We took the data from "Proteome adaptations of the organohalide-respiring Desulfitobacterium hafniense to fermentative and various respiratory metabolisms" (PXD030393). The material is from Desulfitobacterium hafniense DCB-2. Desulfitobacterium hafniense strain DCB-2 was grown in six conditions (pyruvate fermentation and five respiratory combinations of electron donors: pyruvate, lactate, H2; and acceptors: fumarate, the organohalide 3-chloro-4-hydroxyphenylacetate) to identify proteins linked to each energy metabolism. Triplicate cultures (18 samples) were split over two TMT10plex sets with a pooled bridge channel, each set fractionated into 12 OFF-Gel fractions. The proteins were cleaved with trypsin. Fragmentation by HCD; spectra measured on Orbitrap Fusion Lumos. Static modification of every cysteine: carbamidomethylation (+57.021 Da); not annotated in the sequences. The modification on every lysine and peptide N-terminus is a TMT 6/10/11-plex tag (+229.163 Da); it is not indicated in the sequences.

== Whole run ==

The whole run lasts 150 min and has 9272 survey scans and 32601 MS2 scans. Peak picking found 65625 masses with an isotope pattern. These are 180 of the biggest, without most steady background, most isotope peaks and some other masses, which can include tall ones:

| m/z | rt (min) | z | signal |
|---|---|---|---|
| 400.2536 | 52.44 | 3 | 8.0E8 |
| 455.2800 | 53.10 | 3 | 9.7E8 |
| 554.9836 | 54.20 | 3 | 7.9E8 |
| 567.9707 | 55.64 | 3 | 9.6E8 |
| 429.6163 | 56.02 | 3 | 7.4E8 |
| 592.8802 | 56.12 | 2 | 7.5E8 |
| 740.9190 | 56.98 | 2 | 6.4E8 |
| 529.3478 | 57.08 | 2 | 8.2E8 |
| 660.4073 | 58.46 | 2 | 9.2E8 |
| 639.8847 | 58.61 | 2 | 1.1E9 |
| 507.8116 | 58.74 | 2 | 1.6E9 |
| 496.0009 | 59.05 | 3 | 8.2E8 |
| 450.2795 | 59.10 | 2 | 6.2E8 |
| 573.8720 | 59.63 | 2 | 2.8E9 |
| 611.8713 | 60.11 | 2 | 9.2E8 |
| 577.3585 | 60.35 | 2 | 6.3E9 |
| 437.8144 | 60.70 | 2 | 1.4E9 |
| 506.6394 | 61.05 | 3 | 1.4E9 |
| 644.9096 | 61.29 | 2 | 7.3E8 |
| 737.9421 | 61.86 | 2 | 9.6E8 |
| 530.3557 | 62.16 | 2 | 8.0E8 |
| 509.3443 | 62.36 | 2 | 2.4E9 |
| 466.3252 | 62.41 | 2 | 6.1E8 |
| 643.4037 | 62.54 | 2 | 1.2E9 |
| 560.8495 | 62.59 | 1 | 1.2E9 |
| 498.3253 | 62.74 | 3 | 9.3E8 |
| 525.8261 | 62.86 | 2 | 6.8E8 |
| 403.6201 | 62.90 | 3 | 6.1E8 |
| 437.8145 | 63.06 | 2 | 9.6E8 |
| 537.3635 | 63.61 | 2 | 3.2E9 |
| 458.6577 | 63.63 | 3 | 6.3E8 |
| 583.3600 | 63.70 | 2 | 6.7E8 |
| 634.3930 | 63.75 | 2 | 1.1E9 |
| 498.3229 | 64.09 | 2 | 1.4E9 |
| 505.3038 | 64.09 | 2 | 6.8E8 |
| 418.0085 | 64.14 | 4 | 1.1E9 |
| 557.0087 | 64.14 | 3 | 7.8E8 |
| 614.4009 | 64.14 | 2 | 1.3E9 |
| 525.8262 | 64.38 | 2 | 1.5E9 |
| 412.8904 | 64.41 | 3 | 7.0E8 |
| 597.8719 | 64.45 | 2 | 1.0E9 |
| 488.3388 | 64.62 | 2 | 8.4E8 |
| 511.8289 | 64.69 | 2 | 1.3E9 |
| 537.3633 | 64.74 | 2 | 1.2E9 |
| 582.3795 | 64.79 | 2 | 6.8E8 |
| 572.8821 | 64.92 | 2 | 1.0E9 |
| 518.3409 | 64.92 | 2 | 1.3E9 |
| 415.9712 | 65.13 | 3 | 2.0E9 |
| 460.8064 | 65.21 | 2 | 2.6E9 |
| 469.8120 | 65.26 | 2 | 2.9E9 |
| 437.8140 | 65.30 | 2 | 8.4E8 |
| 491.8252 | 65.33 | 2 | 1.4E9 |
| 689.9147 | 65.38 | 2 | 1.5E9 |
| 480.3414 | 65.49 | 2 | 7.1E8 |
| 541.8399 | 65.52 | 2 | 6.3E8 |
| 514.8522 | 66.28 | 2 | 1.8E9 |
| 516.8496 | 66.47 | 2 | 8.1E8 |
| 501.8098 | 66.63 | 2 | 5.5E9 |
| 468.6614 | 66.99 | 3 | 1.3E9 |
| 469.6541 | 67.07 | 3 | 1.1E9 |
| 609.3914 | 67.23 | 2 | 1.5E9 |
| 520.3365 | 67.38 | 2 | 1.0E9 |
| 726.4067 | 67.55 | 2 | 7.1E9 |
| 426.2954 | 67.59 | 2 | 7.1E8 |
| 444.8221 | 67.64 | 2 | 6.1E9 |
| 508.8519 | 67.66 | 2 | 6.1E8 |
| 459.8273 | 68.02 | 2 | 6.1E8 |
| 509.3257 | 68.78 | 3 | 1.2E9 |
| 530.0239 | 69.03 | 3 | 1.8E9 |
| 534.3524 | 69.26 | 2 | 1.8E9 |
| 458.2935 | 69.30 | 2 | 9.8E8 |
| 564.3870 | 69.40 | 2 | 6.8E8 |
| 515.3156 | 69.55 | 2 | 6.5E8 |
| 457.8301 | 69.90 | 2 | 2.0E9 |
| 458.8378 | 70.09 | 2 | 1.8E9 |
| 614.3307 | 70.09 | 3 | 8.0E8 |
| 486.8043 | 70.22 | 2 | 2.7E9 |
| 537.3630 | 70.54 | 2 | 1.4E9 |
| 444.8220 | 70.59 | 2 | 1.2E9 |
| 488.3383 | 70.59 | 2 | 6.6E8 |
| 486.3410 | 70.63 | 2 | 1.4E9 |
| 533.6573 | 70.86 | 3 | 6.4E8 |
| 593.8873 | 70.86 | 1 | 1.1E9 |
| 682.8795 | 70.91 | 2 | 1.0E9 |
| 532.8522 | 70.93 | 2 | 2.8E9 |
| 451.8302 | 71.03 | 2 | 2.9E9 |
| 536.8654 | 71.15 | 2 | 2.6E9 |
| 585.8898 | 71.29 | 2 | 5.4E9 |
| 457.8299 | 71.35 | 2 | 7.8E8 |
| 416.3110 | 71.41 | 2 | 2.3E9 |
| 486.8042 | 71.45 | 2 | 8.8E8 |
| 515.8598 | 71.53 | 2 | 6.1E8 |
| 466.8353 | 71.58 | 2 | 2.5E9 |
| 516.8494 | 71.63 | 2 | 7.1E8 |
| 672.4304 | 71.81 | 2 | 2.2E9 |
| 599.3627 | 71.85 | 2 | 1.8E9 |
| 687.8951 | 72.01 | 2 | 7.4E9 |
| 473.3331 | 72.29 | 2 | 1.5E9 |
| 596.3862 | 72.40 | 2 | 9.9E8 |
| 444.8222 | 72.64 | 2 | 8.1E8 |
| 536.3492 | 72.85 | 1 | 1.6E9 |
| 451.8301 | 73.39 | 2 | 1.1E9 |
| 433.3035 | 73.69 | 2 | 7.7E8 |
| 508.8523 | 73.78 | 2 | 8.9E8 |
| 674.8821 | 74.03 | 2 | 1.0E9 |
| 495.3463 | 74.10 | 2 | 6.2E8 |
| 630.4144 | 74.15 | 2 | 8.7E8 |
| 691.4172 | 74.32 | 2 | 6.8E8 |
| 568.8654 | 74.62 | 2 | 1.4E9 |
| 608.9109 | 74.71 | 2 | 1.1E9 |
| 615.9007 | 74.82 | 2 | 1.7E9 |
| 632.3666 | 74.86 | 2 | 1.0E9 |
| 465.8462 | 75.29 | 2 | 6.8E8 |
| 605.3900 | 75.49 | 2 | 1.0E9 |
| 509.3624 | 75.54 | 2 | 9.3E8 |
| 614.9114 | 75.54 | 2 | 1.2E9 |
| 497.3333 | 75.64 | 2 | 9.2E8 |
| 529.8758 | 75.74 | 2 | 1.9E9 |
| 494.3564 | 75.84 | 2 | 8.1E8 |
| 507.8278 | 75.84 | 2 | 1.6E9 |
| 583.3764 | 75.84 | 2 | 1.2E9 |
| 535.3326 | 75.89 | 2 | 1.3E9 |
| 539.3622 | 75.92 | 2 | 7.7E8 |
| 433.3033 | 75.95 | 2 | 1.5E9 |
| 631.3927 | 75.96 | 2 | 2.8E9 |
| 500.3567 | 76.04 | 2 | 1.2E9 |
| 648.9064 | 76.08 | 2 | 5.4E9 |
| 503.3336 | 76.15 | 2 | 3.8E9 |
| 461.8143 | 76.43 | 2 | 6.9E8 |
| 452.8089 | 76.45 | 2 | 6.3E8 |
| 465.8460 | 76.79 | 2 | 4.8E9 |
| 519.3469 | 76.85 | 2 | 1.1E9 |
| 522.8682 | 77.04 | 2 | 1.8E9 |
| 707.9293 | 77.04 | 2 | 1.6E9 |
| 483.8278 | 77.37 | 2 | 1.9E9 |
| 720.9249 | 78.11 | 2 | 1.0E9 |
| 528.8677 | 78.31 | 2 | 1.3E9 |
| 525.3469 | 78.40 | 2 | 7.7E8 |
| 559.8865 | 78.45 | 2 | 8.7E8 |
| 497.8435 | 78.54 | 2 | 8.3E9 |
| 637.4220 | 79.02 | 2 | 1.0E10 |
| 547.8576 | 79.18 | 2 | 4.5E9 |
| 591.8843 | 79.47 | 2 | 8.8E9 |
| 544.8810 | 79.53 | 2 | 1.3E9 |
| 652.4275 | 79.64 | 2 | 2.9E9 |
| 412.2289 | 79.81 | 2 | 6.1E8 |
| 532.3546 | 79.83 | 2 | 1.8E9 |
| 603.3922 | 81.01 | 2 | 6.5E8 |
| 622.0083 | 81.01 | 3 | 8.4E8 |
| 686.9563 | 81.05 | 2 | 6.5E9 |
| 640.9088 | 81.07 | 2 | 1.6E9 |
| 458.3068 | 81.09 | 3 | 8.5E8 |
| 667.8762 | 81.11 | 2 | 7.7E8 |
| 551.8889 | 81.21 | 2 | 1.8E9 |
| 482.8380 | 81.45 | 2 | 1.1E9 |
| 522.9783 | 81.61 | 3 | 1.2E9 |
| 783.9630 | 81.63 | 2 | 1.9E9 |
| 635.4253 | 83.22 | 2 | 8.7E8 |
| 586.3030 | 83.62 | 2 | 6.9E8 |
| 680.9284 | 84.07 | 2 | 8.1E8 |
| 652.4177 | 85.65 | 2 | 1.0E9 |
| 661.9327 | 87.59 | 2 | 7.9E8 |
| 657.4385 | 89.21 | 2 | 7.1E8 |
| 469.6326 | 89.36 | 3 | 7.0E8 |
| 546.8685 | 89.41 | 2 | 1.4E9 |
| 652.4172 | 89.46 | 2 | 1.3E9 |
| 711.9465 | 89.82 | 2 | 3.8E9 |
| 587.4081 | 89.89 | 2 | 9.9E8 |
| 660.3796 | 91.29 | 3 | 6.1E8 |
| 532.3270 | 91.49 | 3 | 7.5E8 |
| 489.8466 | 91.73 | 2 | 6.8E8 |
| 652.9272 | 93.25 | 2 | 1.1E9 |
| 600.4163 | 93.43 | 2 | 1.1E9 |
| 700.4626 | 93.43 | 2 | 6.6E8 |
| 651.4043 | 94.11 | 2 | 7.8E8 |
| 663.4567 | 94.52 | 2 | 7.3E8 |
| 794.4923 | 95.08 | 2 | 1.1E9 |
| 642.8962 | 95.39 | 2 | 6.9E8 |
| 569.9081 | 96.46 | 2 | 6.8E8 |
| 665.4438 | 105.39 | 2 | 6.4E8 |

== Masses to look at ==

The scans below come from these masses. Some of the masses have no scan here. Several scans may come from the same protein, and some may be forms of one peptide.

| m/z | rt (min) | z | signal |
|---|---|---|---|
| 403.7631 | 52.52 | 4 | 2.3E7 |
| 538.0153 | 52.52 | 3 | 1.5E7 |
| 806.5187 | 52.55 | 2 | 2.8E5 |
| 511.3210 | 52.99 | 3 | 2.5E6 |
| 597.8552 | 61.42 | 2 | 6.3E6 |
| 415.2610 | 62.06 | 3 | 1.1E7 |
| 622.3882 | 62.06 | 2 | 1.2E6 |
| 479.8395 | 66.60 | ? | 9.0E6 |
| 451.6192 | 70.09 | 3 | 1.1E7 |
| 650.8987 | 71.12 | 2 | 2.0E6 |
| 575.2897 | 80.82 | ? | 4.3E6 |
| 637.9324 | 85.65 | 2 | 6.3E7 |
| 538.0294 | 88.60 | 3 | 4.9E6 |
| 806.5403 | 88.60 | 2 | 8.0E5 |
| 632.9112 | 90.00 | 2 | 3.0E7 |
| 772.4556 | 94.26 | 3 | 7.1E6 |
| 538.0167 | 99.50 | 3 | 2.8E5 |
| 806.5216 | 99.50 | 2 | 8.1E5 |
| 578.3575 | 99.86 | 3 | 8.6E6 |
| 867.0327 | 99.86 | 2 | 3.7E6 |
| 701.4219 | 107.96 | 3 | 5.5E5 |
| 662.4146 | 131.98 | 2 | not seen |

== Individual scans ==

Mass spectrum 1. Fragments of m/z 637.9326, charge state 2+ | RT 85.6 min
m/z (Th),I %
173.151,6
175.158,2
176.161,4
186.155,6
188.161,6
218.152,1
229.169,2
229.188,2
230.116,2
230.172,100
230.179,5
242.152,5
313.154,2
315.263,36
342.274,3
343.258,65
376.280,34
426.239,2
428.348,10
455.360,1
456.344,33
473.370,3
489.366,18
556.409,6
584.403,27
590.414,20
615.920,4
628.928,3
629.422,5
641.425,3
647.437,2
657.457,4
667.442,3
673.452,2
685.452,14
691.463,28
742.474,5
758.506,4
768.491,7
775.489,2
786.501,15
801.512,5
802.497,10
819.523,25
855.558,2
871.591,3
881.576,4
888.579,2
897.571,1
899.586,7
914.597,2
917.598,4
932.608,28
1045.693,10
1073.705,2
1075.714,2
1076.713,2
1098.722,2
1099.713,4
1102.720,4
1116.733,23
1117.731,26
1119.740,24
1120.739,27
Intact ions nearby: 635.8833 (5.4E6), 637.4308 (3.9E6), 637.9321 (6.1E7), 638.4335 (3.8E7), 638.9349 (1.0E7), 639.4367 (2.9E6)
Labelled peaks: y1 376.280 | y2 489.366 | y3 590.414 | y4 691.463 | y5 819.523 | y6 932.608 | b1 343.258 | b2 456.344 | b3 584.403 | b4 685.452 | b5 786.501 | b6 899.586 | y4-H2O 673.452 | y5-H2O 801.512 | y5-NH3 802.497 | y6-H2O 914.597 | b4-H2O 667.442 | b5-H2O 768.491 | b6-H2O 881.576 | a1 315.263 | a2 428.348 | a3 556.409 | a4 657.457 | a5 758.506 | a6 871.591 | precursor-H2O++ 628.928 | precursor-NH3++ 629.422 | int(QT) 230.116 | int(IQ) 242.152 | tag ion 230.172
Plausible peptides:
1) LIQTTLK, confident
Source protein: 3-oxoacyl-[acyl-carrier-protein] reductase (Dhaf_3817, B8FRS3)

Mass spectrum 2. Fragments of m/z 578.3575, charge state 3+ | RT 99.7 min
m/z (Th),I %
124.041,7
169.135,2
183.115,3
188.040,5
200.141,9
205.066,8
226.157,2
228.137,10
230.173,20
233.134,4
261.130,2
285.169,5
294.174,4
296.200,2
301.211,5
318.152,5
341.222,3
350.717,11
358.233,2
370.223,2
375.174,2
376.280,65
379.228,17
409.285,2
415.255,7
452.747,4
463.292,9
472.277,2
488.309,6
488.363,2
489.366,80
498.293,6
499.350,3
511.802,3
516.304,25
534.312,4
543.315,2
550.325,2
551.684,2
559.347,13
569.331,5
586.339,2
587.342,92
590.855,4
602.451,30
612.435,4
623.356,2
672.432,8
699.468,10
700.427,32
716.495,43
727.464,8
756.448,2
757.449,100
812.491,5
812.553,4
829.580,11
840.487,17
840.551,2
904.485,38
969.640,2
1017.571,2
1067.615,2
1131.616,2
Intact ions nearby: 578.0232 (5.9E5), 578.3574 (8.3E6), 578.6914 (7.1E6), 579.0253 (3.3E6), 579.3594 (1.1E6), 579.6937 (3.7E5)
Labelled peaks: y1 376.280 | y2 489.366 | y3 602.451 | y4 716.495 | y5 829.580 | b1 301.211 | b2 358.233 | b3 415.255 | b4 516.304 | b5 587.342 | b6 700.427 | b7 757.449 | b8 904.485 | b9 1017.571 | b10 1131.616 | y4-NH3 699.468 | y5-NH3 812.553 | y7-CH4SO 969.640 | b4-H2O 498.293 | b5-H2O 569.331 | b8-CH4SO 840.487 | b10-CH4SO 1067.615 | a4 488.309 | a5 559.347 | a6 672.432 | int(IN-CO) 200.141 | int(GM(ox)) 205.066 | int(IN) 228.137 | int(M(ox)I-CO) 233.134 | int(M(ox)I) 261.130 | int(LGM(ox)) 318.152 | int(INL) 341.222 | int(M(ox)IN) 375.174 | tag ion 230.173
Plausible peptides:
1) AGGTALGM(ox)INLLK, confident
Source protein: Purine operon repressor, PurR (Dhaf_0089, B8FY53)

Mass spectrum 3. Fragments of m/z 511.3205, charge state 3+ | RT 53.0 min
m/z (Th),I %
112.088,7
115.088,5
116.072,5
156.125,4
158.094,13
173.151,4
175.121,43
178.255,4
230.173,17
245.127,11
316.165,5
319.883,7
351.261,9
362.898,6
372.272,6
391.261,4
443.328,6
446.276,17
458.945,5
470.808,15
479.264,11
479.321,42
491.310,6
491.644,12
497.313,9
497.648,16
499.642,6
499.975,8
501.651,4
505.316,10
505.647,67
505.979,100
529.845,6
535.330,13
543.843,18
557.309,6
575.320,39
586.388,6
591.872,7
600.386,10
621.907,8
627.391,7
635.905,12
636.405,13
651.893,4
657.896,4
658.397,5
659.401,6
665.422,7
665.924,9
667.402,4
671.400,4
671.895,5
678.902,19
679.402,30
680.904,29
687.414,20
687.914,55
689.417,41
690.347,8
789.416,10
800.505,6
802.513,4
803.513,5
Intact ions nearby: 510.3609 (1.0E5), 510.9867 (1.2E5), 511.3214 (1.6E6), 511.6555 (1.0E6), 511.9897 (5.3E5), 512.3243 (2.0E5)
Labelled peaks: y1 175.121 | y4 446.276 | y5 575.320 | y6 690.347 | y7 789.416 | b2++ 372.272 | b4++ 479.321 | b5++ 543.843 | b6++ 600.386 | b7++ 635.905 | y1-NH3 158.094 | y2-NH3 245.127 | y3-NH3 316.165 | y5-H2O 557.309 | b4-NH3++ 470.808 | b5-NH3++ 535.330 | b6-NH3++ 591.872 | b7-NH3++ 627.391 | precursor-H2O+++ 505.316 | precursor-NH3+++ 505.647 | R-NH3 immonium 112.088 | tag ion 230.173 | precursor-NH3+++ iso1 505.979 | b7++ iso1 636.405
Plausible peptides:
1) KRVDELASR, confident
Source protein: NADH-quinone oxidoreductase subunit C (nuoC, B8FRK5)

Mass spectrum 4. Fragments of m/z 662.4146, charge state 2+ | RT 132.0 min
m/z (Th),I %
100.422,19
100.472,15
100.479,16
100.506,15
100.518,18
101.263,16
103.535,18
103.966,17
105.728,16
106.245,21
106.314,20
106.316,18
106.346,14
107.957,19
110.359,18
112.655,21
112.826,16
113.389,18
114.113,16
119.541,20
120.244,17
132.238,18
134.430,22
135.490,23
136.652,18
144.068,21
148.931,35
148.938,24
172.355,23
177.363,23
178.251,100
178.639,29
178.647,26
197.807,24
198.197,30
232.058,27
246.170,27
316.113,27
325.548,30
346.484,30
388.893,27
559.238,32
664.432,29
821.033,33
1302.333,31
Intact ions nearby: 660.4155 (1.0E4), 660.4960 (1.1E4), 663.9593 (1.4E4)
Labelled peaks: nothing assigned
Plausible peptides: unidentified

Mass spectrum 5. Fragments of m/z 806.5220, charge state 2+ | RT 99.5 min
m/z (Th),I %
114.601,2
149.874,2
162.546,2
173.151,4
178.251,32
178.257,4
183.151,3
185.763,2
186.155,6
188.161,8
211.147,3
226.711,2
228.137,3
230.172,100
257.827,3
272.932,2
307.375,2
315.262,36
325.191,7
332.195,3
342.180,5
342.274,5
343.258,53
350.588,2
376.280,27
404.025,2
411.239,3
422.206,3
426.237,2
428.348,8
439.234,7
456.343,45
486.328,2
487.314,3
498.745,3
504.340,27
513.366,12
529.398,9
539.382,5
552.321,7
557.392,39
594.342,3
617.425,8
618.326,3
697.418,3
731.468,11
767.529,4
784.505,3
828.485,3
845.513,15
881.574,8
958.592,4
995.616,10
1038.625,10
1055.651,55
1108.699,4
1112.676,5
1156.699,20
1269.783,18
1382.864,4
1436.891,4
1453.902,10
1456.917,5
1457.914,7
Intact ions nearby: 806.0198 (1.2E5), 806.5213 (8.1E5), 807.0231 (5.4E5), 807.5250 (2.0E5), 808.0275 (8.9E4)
Labelled peaks: y1 376.280 | y2 504.340 | y3 617.425 | y4 731.468 | y5 845.513 | y6 958.592 | y7 1055.651 | y8 1156.699 | y9 1269.783 | b1 343.258 | b2 456.343 | b3 557.392 | b5 767.529 | b6 881.574 | b7 995.616 | b8 1108.699 | y2-H2O 486.328 | y2-NH3 487.314 | y5-NH3 828.485 | y7-NH3 1038.625 | b3-H2O 539.382 | a1 315.262 | a2 428.348 | a3 529.398 | int(PL-CO) 183.151 | int(PL) 211.147 | int(LN) 228.137 | int(PLN) 325.191 | int(LNN) 342.180 | int(TPLN) 426.237 | int(PLNN) 439.234 | int(PLNNL) 552.321 | tag ion 230.172
Plausible peptides:
1) ILTPLNNLQK, confident
Source protein: histidine kinase (Dhaf_2920, B8FYM0)

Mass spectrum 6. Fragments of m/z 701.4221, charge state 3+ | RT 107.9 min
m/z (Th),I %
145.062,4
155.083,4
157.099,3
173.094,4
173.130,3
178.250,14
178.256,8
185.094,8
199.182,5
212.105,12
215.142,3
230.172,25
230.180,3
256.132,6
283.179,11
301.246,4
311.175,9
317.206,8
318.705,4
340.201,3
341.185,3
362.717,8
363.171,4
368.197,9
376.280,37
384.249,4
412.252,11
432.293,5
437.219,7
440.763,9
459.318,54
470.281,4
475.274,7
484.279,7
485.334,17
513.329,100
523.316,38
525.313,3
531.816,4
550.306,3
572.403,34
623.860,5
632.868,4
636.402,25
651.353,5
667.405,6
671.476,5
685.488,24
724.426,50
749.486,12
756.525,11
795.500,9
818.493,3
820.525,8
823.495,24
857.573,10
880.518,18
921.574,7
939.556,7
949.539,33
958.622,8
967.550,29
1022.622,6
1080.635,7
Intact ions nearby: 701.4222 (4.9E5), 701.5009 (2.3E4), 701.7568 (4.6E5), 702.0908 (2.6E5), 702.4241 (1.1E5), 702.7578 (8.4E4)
Labelled peaks: y1 376.280 | y2 523.316 | y3 636.402 | y3++ 318.705 | y4 749.486 | y5 820.525 | y6 921.574 | y7 1022.622 | b1 317.206 | b3 513.329 | b5 667.405 | b6 724.426 | b7 823.495 | b8 880.518 | b9 967.550 | b10 1080.635 | y2-CH4SO 459.318 | y3-CH4SO 572.403 | y4-CH4SO 685.488 | y5-CH4SO 756.525 | y6-CH4SO 857.573 | y7-CH4SO 958.622 | b9-H2O 949.539 | a3 485.334 | a7 795.500 | a9 939.556 | int(GS) 145.062 | int(PG) 155.083 | int(GV) 157.099 | int(TA) 173.094 | int(PGG) 212.105 | int(LT) 215.142 | int(VPGG) 311.175 | int(PGGVG) 368.197 | tag ion 230.172
Plausible peptides:
1) SPVPGGVGSLTTALIM(ox)K, confident
Source protein: Bifunctional protein FolD 2 (folD2, Q24UZ7)

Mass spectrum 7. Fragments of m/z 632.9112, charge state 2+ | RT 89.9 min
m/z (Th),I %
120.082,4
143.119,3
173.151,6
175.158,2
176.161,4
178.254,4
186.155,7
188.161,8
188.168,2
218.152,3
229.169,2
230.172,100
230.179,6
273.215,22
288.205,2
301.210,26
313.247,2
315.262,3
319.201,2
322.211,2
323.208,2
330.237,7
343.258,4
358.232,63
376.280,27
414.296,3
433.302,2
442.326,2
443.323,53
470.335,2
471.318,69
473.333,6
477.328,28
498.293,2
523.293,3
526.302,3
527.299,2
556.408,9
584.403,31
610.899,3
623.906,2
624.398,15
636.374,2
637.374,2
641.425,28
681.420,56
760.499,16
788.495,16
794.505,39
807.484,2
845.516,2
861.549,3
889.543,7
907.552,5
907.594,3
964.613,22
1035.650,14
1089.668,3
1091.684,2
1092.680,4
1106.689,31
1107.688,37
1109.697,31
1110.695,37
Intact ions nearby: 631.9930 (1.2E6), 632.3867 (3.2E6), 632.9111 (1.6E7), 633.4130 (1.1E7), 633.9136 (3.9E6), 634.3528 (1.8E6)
Labelled peaks: y1 376.280 | y2 477.328 | y3 624.398 | y4 681.420 | y5 794.505 | y6 907.594 | y7 964.613 | b1 301.210 | b2 358.232 | b3 471.318 | b4 584.403 | b5 641.425 | b6 788.495 | b7 889.543 | a1 273.215 | a2 330.237 | a3 443.323 | a4 556.408 | a6 760.499 | a7 861.549 | precursor-H2O++ 623.906 | F immonium 120.082 | tag ion 230.172
Plausible peptides:
1) AGIIGFTK, confident
Source protein: 3-oxoacyl-[acyl-carrier-protein] reductase (Dhaf_3817, B8FRS3)

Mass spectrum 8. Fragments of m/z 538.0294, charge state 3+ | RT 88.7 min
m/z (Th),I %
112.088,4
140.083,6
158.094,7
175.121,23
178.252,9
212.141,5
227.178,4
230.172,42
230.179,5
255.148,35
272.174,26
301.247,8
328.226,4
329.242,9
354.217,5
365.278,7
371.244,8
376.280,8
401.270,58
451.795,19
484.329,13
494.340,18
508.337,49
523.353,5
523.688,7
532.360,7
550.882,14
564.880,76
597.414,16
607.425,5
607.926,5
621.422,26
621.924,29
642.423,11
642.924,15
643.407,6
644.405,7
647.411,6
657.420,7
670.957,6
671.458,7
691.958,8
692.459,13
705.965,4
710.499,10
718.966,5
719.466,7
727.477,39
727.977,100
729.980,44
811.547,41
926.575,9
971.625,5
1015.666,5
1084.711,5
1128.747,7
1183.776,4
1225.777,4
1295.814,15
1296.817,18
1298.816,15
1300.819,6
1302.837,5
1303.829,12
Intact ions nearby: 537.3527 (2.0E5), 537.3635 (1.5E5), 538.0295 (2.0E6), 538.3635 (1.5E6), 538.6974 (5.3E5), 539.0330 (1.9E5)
Labelled peaks: y1 175.121 | y2 272.174 | y3 371.244 | y4 484.329 | y5 597.414 | y6 710.499 | y7 811.547 | y8 926.575 | y9++ 642.423 | b1 329.242 | b3++ 401.270 | b4++ 451.795 | b5 1015.666 | b5++ 508.337 | b6 1128.747 | b6++ 564.880 | b7++ 621.422 | b8++ 670.957 | y1-NH3 158.094 | y2-NH3 255.148 | y3-NH3 354.217 | a1 301.247 | int(LL) 227.178 | int(TLL) 328.226 | R-NH3 immonium 112.088 | tag ion 230.172 | b7++ iso1 621.924 | y9++ iso1 642.924 | b8++ iso1 671.458
Plausible peptides:
1) VKDTLLIVPR, confident
Source protein: Phospho-2-dehydro-3-deoxyheptonate aldolase (Dhaf_2517, B8FUD1)

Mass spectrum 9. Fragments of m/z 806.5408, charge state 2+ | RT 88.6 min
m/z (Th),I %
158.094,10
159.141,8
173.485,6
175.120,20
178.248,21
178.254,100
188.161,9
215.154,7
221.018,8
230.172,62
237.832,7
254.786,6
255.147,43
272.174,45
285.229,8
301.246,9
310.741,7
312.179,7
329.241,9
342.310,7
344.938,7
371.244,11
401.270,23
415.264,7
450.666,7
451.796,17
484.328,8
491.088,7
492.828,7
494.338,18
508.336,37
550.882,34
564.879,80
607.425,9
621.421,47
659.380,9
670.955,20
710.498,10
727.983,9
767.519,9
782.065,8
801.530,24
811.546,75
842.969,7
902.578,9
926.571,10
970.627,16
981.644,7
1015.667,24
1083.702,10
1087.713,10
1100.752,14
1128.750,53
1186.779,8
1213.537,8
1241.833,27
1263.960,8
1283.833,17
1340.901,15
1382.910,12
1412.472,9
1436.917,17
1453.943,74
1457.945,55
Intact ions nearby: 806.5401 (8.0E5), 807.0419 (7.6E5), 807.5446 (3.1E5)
Same neutral mass as scan 8, in a different charge state and at about the same time. Shared peaks include that scan's b8++, y1, y2, y3, y4, y6, y7 and y8.
Labelled peaks: y1 175.120 | y2 272.174 | y3 371.244 | y4 484.328 | y6 710.498 | y7 811.546 | y8 926.571 | y9 1283.833 | b1 329.241 | b3 801.530 | b4 902.578 | b5 1015.667 | b5++ 508.336 | b6 1128.750 | b6++ 564.879 | b7 1241.833 | b7++ 621.421 | b8 1340.901 | b8++ 670.955 | y1-NH3 158.094 | y2-NH3 255.147 | a1 301.246 | a6 1100.752 | tag ion 230.172
Plausible peptides:
1) VKDTLLIVPR, confident
Source protein: Phospho-2-dehydro-3-deoxyheptonate aldolase (Dhaf_2517, B8FUD1)

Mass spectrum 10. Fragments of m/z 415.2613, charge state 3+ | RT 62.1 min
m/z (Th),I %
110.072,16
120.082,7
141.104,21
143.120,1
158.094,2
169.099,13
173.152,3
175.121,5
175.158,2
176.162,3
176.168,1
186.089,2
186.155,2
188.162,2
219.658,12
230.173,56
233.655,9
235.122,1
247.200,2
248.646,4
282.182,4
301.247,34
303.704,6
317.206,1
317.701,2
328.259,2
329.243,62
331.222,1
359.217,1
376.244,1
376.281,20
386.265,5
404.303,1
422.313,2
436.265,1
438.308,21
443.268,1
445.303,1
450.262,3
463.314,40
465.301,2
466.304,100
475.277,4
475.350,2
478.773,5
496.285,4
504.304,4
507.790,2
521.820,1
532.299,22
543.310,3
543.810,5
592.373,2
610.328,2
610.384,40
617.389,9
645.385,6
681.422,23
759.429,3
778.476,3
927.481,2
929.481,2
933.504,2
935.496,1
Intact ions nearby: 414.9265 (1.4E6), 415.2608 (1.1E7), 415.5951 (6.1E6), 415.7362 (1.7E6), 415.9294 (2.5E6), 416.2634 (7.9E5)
Labelled peaks: y1 376.281 | y2 463.314 | y3 610.384 | y4 681.422 | y5 778.476 | b1 329.243 | b2 466.304 | b2++ 233.655 | b3++ 282.182 | b4++ 317.701 | y2-H2O 445.303 | y3-H2O 592.373 | a1 301.247 | a2 438.308 | int(PA-CO) 141.104 | int(PA) 169.099 | int(HP) 235.122 | H immonium 110.072 | F immonium 120.082 | tag ion 230.173
Plausible peptides:
1) VHPAFSK, confident
Source protein: Branched-chain amino acid transport system carrier protein (Dhaf_2270, B8FSU0)

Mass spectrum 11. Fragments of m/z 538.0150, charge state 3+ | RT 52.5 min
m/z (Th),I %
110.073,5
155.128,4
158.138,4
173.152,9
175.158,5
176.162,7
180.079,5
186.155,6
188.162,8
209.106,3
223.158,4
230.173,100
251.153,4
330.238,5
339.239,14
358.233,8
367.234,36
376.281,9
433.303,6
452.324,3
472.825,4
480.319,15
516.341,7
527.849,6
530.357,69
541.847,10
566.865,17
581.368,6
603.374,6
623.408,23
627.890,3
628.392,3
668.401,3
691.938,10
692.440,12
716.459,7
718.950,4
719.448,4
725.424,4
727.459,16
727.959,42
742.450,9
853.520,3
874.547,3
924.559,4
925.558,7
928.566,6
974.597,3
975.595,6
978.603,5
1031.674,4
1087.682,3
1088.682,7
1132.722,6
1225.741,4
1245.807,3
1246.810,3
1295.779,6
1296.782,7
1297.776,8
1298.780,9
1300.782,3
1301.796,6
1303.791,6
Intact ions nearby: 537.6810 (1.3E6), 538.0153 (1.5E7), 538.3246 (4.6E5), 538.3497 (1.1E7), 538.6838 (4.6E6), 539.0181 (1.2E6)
Labelled peaks: y1 376.281 | y2 433.303 | y3 530.357 | y5++ 472.825 | y6 1031.674 | y6++ 516.341 | y7 1132.722 | y7++ 566.865 | y8 1245.807 | y8++ 623.408 | b1 367.234 | b2 480.319 | b3 581.368 | b4 668.401 | b5 725.424 | b6++ 541.847 | a1 339.239 | a2 452.324 | int(TSGK) 603.374 | H immonium 110.073 | tag ion 230.173 | y8 iso1 1246.810
Plausible peptides:
1) HLTSGKPGK, confident
Source protein: ATP synthase subunit a (atpB, B8FZ40)

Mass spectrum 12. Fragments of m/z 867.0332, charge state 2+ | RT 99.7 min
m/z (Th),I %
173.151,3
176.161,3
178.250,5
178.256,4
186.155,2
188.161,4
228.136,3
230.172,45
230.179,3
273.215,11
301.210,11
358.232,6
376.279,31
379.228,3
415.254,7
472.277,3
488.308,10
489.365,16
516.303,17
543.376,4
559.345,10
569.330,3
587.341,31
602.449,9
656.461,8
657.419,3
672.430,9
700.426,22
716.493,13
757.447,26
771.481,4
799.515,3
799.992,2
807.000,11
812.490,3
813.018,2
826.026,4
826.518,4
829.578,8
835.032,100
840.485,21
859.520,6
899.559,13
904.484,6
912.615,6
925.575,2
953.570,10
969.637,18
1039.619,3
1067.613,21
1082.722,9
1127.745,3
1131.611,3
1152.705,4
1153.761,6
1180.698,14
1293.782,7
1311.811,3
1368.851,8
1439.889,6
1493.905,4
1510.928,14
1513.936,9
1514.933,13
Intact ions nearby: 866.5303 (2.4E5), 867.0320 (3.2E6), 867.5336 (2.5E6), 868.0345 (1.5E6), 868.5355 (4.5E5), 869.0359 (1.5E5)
The same neutral mass as scan 2, in a different charge state and at about the same time. The peaks in common include scan 2's b7, b8, b10, y1, y2, y3, y4 and y5.
Labelled peaks: y1 376.279 | y2 489.365 | y3 602.449 | y4 716.493 | y5 829.578 | b1 301.210 | b2 358.232 | b3 415.254 | b4 516.303 | b5 587.341 | b6 700.426 | b7 757.447 | b8 904.484 | b10 1131.611 | y6-CH4SO 912.615 | y7-CH4SO 969.637 | y8-CH4SO 1082.722 | y9-CH4SO 1153.761 | y12-CH4SO 1368.851 | b5-H2O 569.330 | b8-CH4SO 840.485 | b9-CH4SO 953.570 | b10-CH4SO 1067.613 | b11-CH4SO 1180.698 | b12-CH4SO 1293.782 | a1 273.215 | a4 488.308 | a5 559.345 | a6 672.430 | precursor-CH4SO++ 835.032 | tag ion 230.172
Plausible peptides:
1) AGGTALGM(ox)INLLK, confident
Source protein: Purine operon repressor, PurR (Dhaf_0089, B8FY53)

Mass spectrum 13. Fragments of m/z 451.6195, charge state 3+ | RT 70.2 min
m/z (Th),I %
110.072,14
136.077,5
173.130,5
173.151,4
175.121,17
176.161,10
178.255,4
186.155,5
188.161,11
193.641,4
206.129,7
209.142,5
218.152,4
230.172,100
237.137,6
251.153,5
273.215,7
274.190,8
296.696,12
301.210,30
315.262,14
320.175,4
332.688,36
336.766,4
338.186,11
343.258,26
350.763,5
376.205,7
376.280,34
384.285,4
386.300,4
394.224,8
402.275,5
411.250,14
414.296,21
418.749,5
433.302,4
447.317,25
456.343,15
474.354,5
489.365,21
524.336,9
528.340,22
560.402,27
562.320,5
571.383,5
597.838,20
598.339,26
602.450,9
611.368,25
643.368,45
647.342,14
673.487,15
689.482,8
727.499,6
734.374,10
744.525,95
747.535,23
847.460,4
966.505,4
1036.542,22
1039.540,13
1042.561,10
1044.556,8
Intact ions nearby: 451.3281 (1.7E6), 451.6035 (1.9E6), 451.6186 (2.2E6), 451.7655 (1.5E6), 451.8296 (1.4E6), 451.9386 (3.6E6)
Labelled peaks: y1 376.280 | y2 489.365 | y3 602.450 | y4 689.482 | b1++ 193.641 | b3++ 332.688 | b4++ 376.205 | b3-NH3 647.342 | b4-NH3 734.374 | b5-NH3 847.460 | Y immonium 136.077 | tag ion 230.172
Plausible peptides:
1) RYDSLLK, confident
Source protein: Phospho-2-dehydro-3-deoxyheptonate aldolase (Dhaf_2517, B8FUD1)

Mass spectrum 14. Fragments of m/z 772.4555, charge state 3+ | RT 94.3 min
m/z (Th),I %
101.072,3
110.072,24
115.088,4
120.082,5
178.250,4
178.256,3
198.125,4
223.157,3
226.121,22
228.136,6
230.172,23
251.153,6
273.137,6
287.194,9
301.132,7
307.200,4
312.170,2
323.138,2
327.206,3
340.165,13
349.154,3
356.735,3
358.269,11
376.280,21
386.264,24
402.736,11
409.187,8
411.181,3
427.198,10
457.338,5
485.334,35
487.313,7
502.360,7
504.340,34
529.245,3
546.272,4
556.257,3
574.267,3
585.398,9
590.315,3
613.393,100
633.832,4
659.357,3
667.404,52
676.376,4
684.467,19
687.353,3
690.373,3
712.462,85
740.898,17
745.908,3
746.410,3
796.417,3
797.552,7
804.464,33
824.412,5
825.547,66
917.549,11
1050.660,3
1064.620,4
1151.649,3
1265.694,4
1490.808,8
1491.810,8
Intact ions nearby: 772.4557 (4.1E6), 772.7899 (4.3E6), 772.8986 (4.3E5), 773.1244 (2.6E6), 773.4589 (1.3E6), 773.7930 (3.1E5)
Labelled peaks: y1 376.280 | y2 504.340 | y3 667.404 | y4 804.464 | y4++ 402.736 | y5 917.549 | y6 1064.620 | y7 1151.649 | y8 1265.694 | y10 1490.808 | y10++ 745.908 | b1 287.194 | b2 386.264 | b3 485.334 | b4 613.393 | b5 712.462 | b6 825.547 | b8 1050.660 | y2-NH3 487.313 | a2 358.269 | a3 457.338 | a4 585.398 | a5 684.467 | a6 797.552 | int(PQ-CO) 198.125 | int(LH-CO) 223.157 | int(PQ) 226.121 | int(VQ) 228.136 | int(LH) 251.153 | int(HY-CO) 273.137 | int(HY) 301.132 | int(VVQ) 327.206 | int(PQN) 340.165 | int(NSF) 349.154 | int(PQNS) 427.198 | int(PQNSF) 574.267 | int(PQNSFL) 687.353 | Q immonium 101.072 | H immonium 110.072 | F immonium 120.082 | tag ion 230.172 | y10++ iso1 746.410 | y10 iso1 1491.810
Plausible peptides:
1) GVVQVIPQNSFLHYQK, confident
Source protein: Purine operon repressor, PurR (Dhaf_0089, B8FY53)

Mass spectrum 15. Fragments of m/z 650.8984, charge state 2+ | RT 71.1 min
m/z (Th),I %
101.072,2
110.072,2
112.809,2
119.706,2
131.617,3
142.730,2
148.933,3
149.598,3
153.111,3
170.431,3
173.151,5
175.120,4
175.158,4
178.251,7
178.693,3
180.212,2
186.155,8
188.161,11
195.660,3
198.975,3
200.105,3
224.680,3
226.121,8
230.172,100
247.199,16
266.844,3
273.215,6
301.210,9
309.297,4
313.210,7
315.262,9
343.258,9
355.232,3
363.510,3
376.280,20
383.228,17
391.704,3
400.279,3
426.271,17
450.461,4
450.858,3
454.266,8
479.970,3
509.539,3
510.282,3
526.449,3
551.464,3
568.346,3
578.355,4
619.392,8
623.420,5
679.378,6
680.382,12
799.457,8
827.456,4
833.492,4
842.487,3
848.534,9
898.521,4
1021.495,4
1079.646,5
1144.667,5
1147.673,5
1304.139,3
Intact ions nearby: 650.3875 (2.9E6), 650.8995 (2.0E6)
Labelled peaks: nothing assigned
Plausible peptides: no reliable match

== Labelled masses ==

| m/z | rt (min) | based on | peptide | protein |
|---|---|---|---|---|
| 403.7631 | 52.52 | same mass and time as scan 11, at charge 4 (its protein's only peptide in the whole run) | HLTSGKPGK | atpB (rests on one peptide) |
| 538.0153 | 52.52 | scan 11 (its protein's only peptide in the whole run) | HLTSGKPGK | atpB (rests on one peptide) |
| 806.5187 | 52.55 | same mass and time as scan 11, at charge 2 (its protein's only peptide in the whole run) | HLTSGKPGK | atpB (rests on one peptide) |
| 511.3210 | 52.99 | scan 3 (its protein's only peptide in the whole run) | KRVDELASR | nuoC (rests on one peptide) |
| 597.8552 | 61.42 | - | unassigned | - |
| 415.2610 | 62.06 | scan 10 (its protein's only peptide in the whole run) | VHPAFSK | Branched-chain amino acid transport system carrier protein (B8FSU0) (rests on one peptide) |
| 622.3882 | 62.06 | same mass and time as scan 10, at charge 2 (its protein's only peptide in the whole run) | VHPAFSK | Branched-chain amino acid transport system carrier protein (B8FSU0) (rests on one peptide) |
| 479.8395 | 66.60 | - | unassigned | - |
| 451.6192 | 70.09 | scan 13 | RYDSLLK | Phospho-2-dehydro-3-deoxyheptonate aldolase (B8FUD1) |
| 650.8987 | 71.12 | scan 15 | unassigned | - |
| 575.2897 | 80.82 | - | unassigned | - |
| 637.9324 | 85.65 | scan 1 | LIQTTLK | 3-oxoacyl-[acyl-carrier-protein] reductase (B8FRS3) |
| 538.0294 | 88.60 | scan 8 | VKDTLLIVPR | Phospho-2-dehydro-3-deoxyheptonate aldolase (B8FUD1) |
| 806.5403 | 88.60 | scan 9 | VKDTLLIVPR | Phospho-2-dehydro-3-deoxyheptonate aldolase (B8FUD1) |
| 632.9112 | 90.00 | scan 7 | AGIIGFTK | 3-oxoacyl-[acyl-carrier-protein] reductase (B8FRS3) |
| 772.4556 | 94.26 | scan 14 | GVVQVIPQNSFLHYQK | Purine operon repressor, PurR (B8FY53) |
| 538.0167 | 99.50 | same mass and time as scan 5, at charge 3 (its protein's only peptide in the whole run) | ILTPLNNLQK | histidine kinase (B8FYM0) (rests on one peptide) |
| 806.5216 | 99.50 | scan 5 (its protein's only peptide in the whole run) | ILTPLNNLQK | histidine kinase (B8FYM0) (rests on one peptide) |
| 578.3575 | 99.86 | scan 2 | AGGTALGM(ox)INLLK | Purine operon repressor, PurR (B8FY53) |
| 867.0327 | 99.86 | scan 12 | AGGTALGM(ox)INLLK | Purine operon repressor, PurR (B8FY53) |
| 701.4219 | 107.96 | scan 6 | SPVPGGVGSLTTALIM(ox)K | folD2 |
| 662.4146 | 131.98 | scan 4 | unassigned | - |

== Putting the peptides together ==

- Scans 1 and 7: 2 peptides of 3-oxoacyl-[acyl-carrier-protein] reductase (Dhaf_3817, B8FRS3). These scans cover residues 73-79 and 160-167 of its 247 residues.
- Scans 2, 12 and 14: 2 peptides of Purine operon repressor, PurR (Dhaf_0089, B8FY53). These scans cover residues 209-221 and 262-277 of its 278 residues.
- Scans 8, 9 and 13: 2 peptides of Phospho-2-dehydro-3-deoxyheptonate aldolase (Dhaf_2517, B8FUD1). These scans cover residues 76-85 and 287-293 of its 342 residues.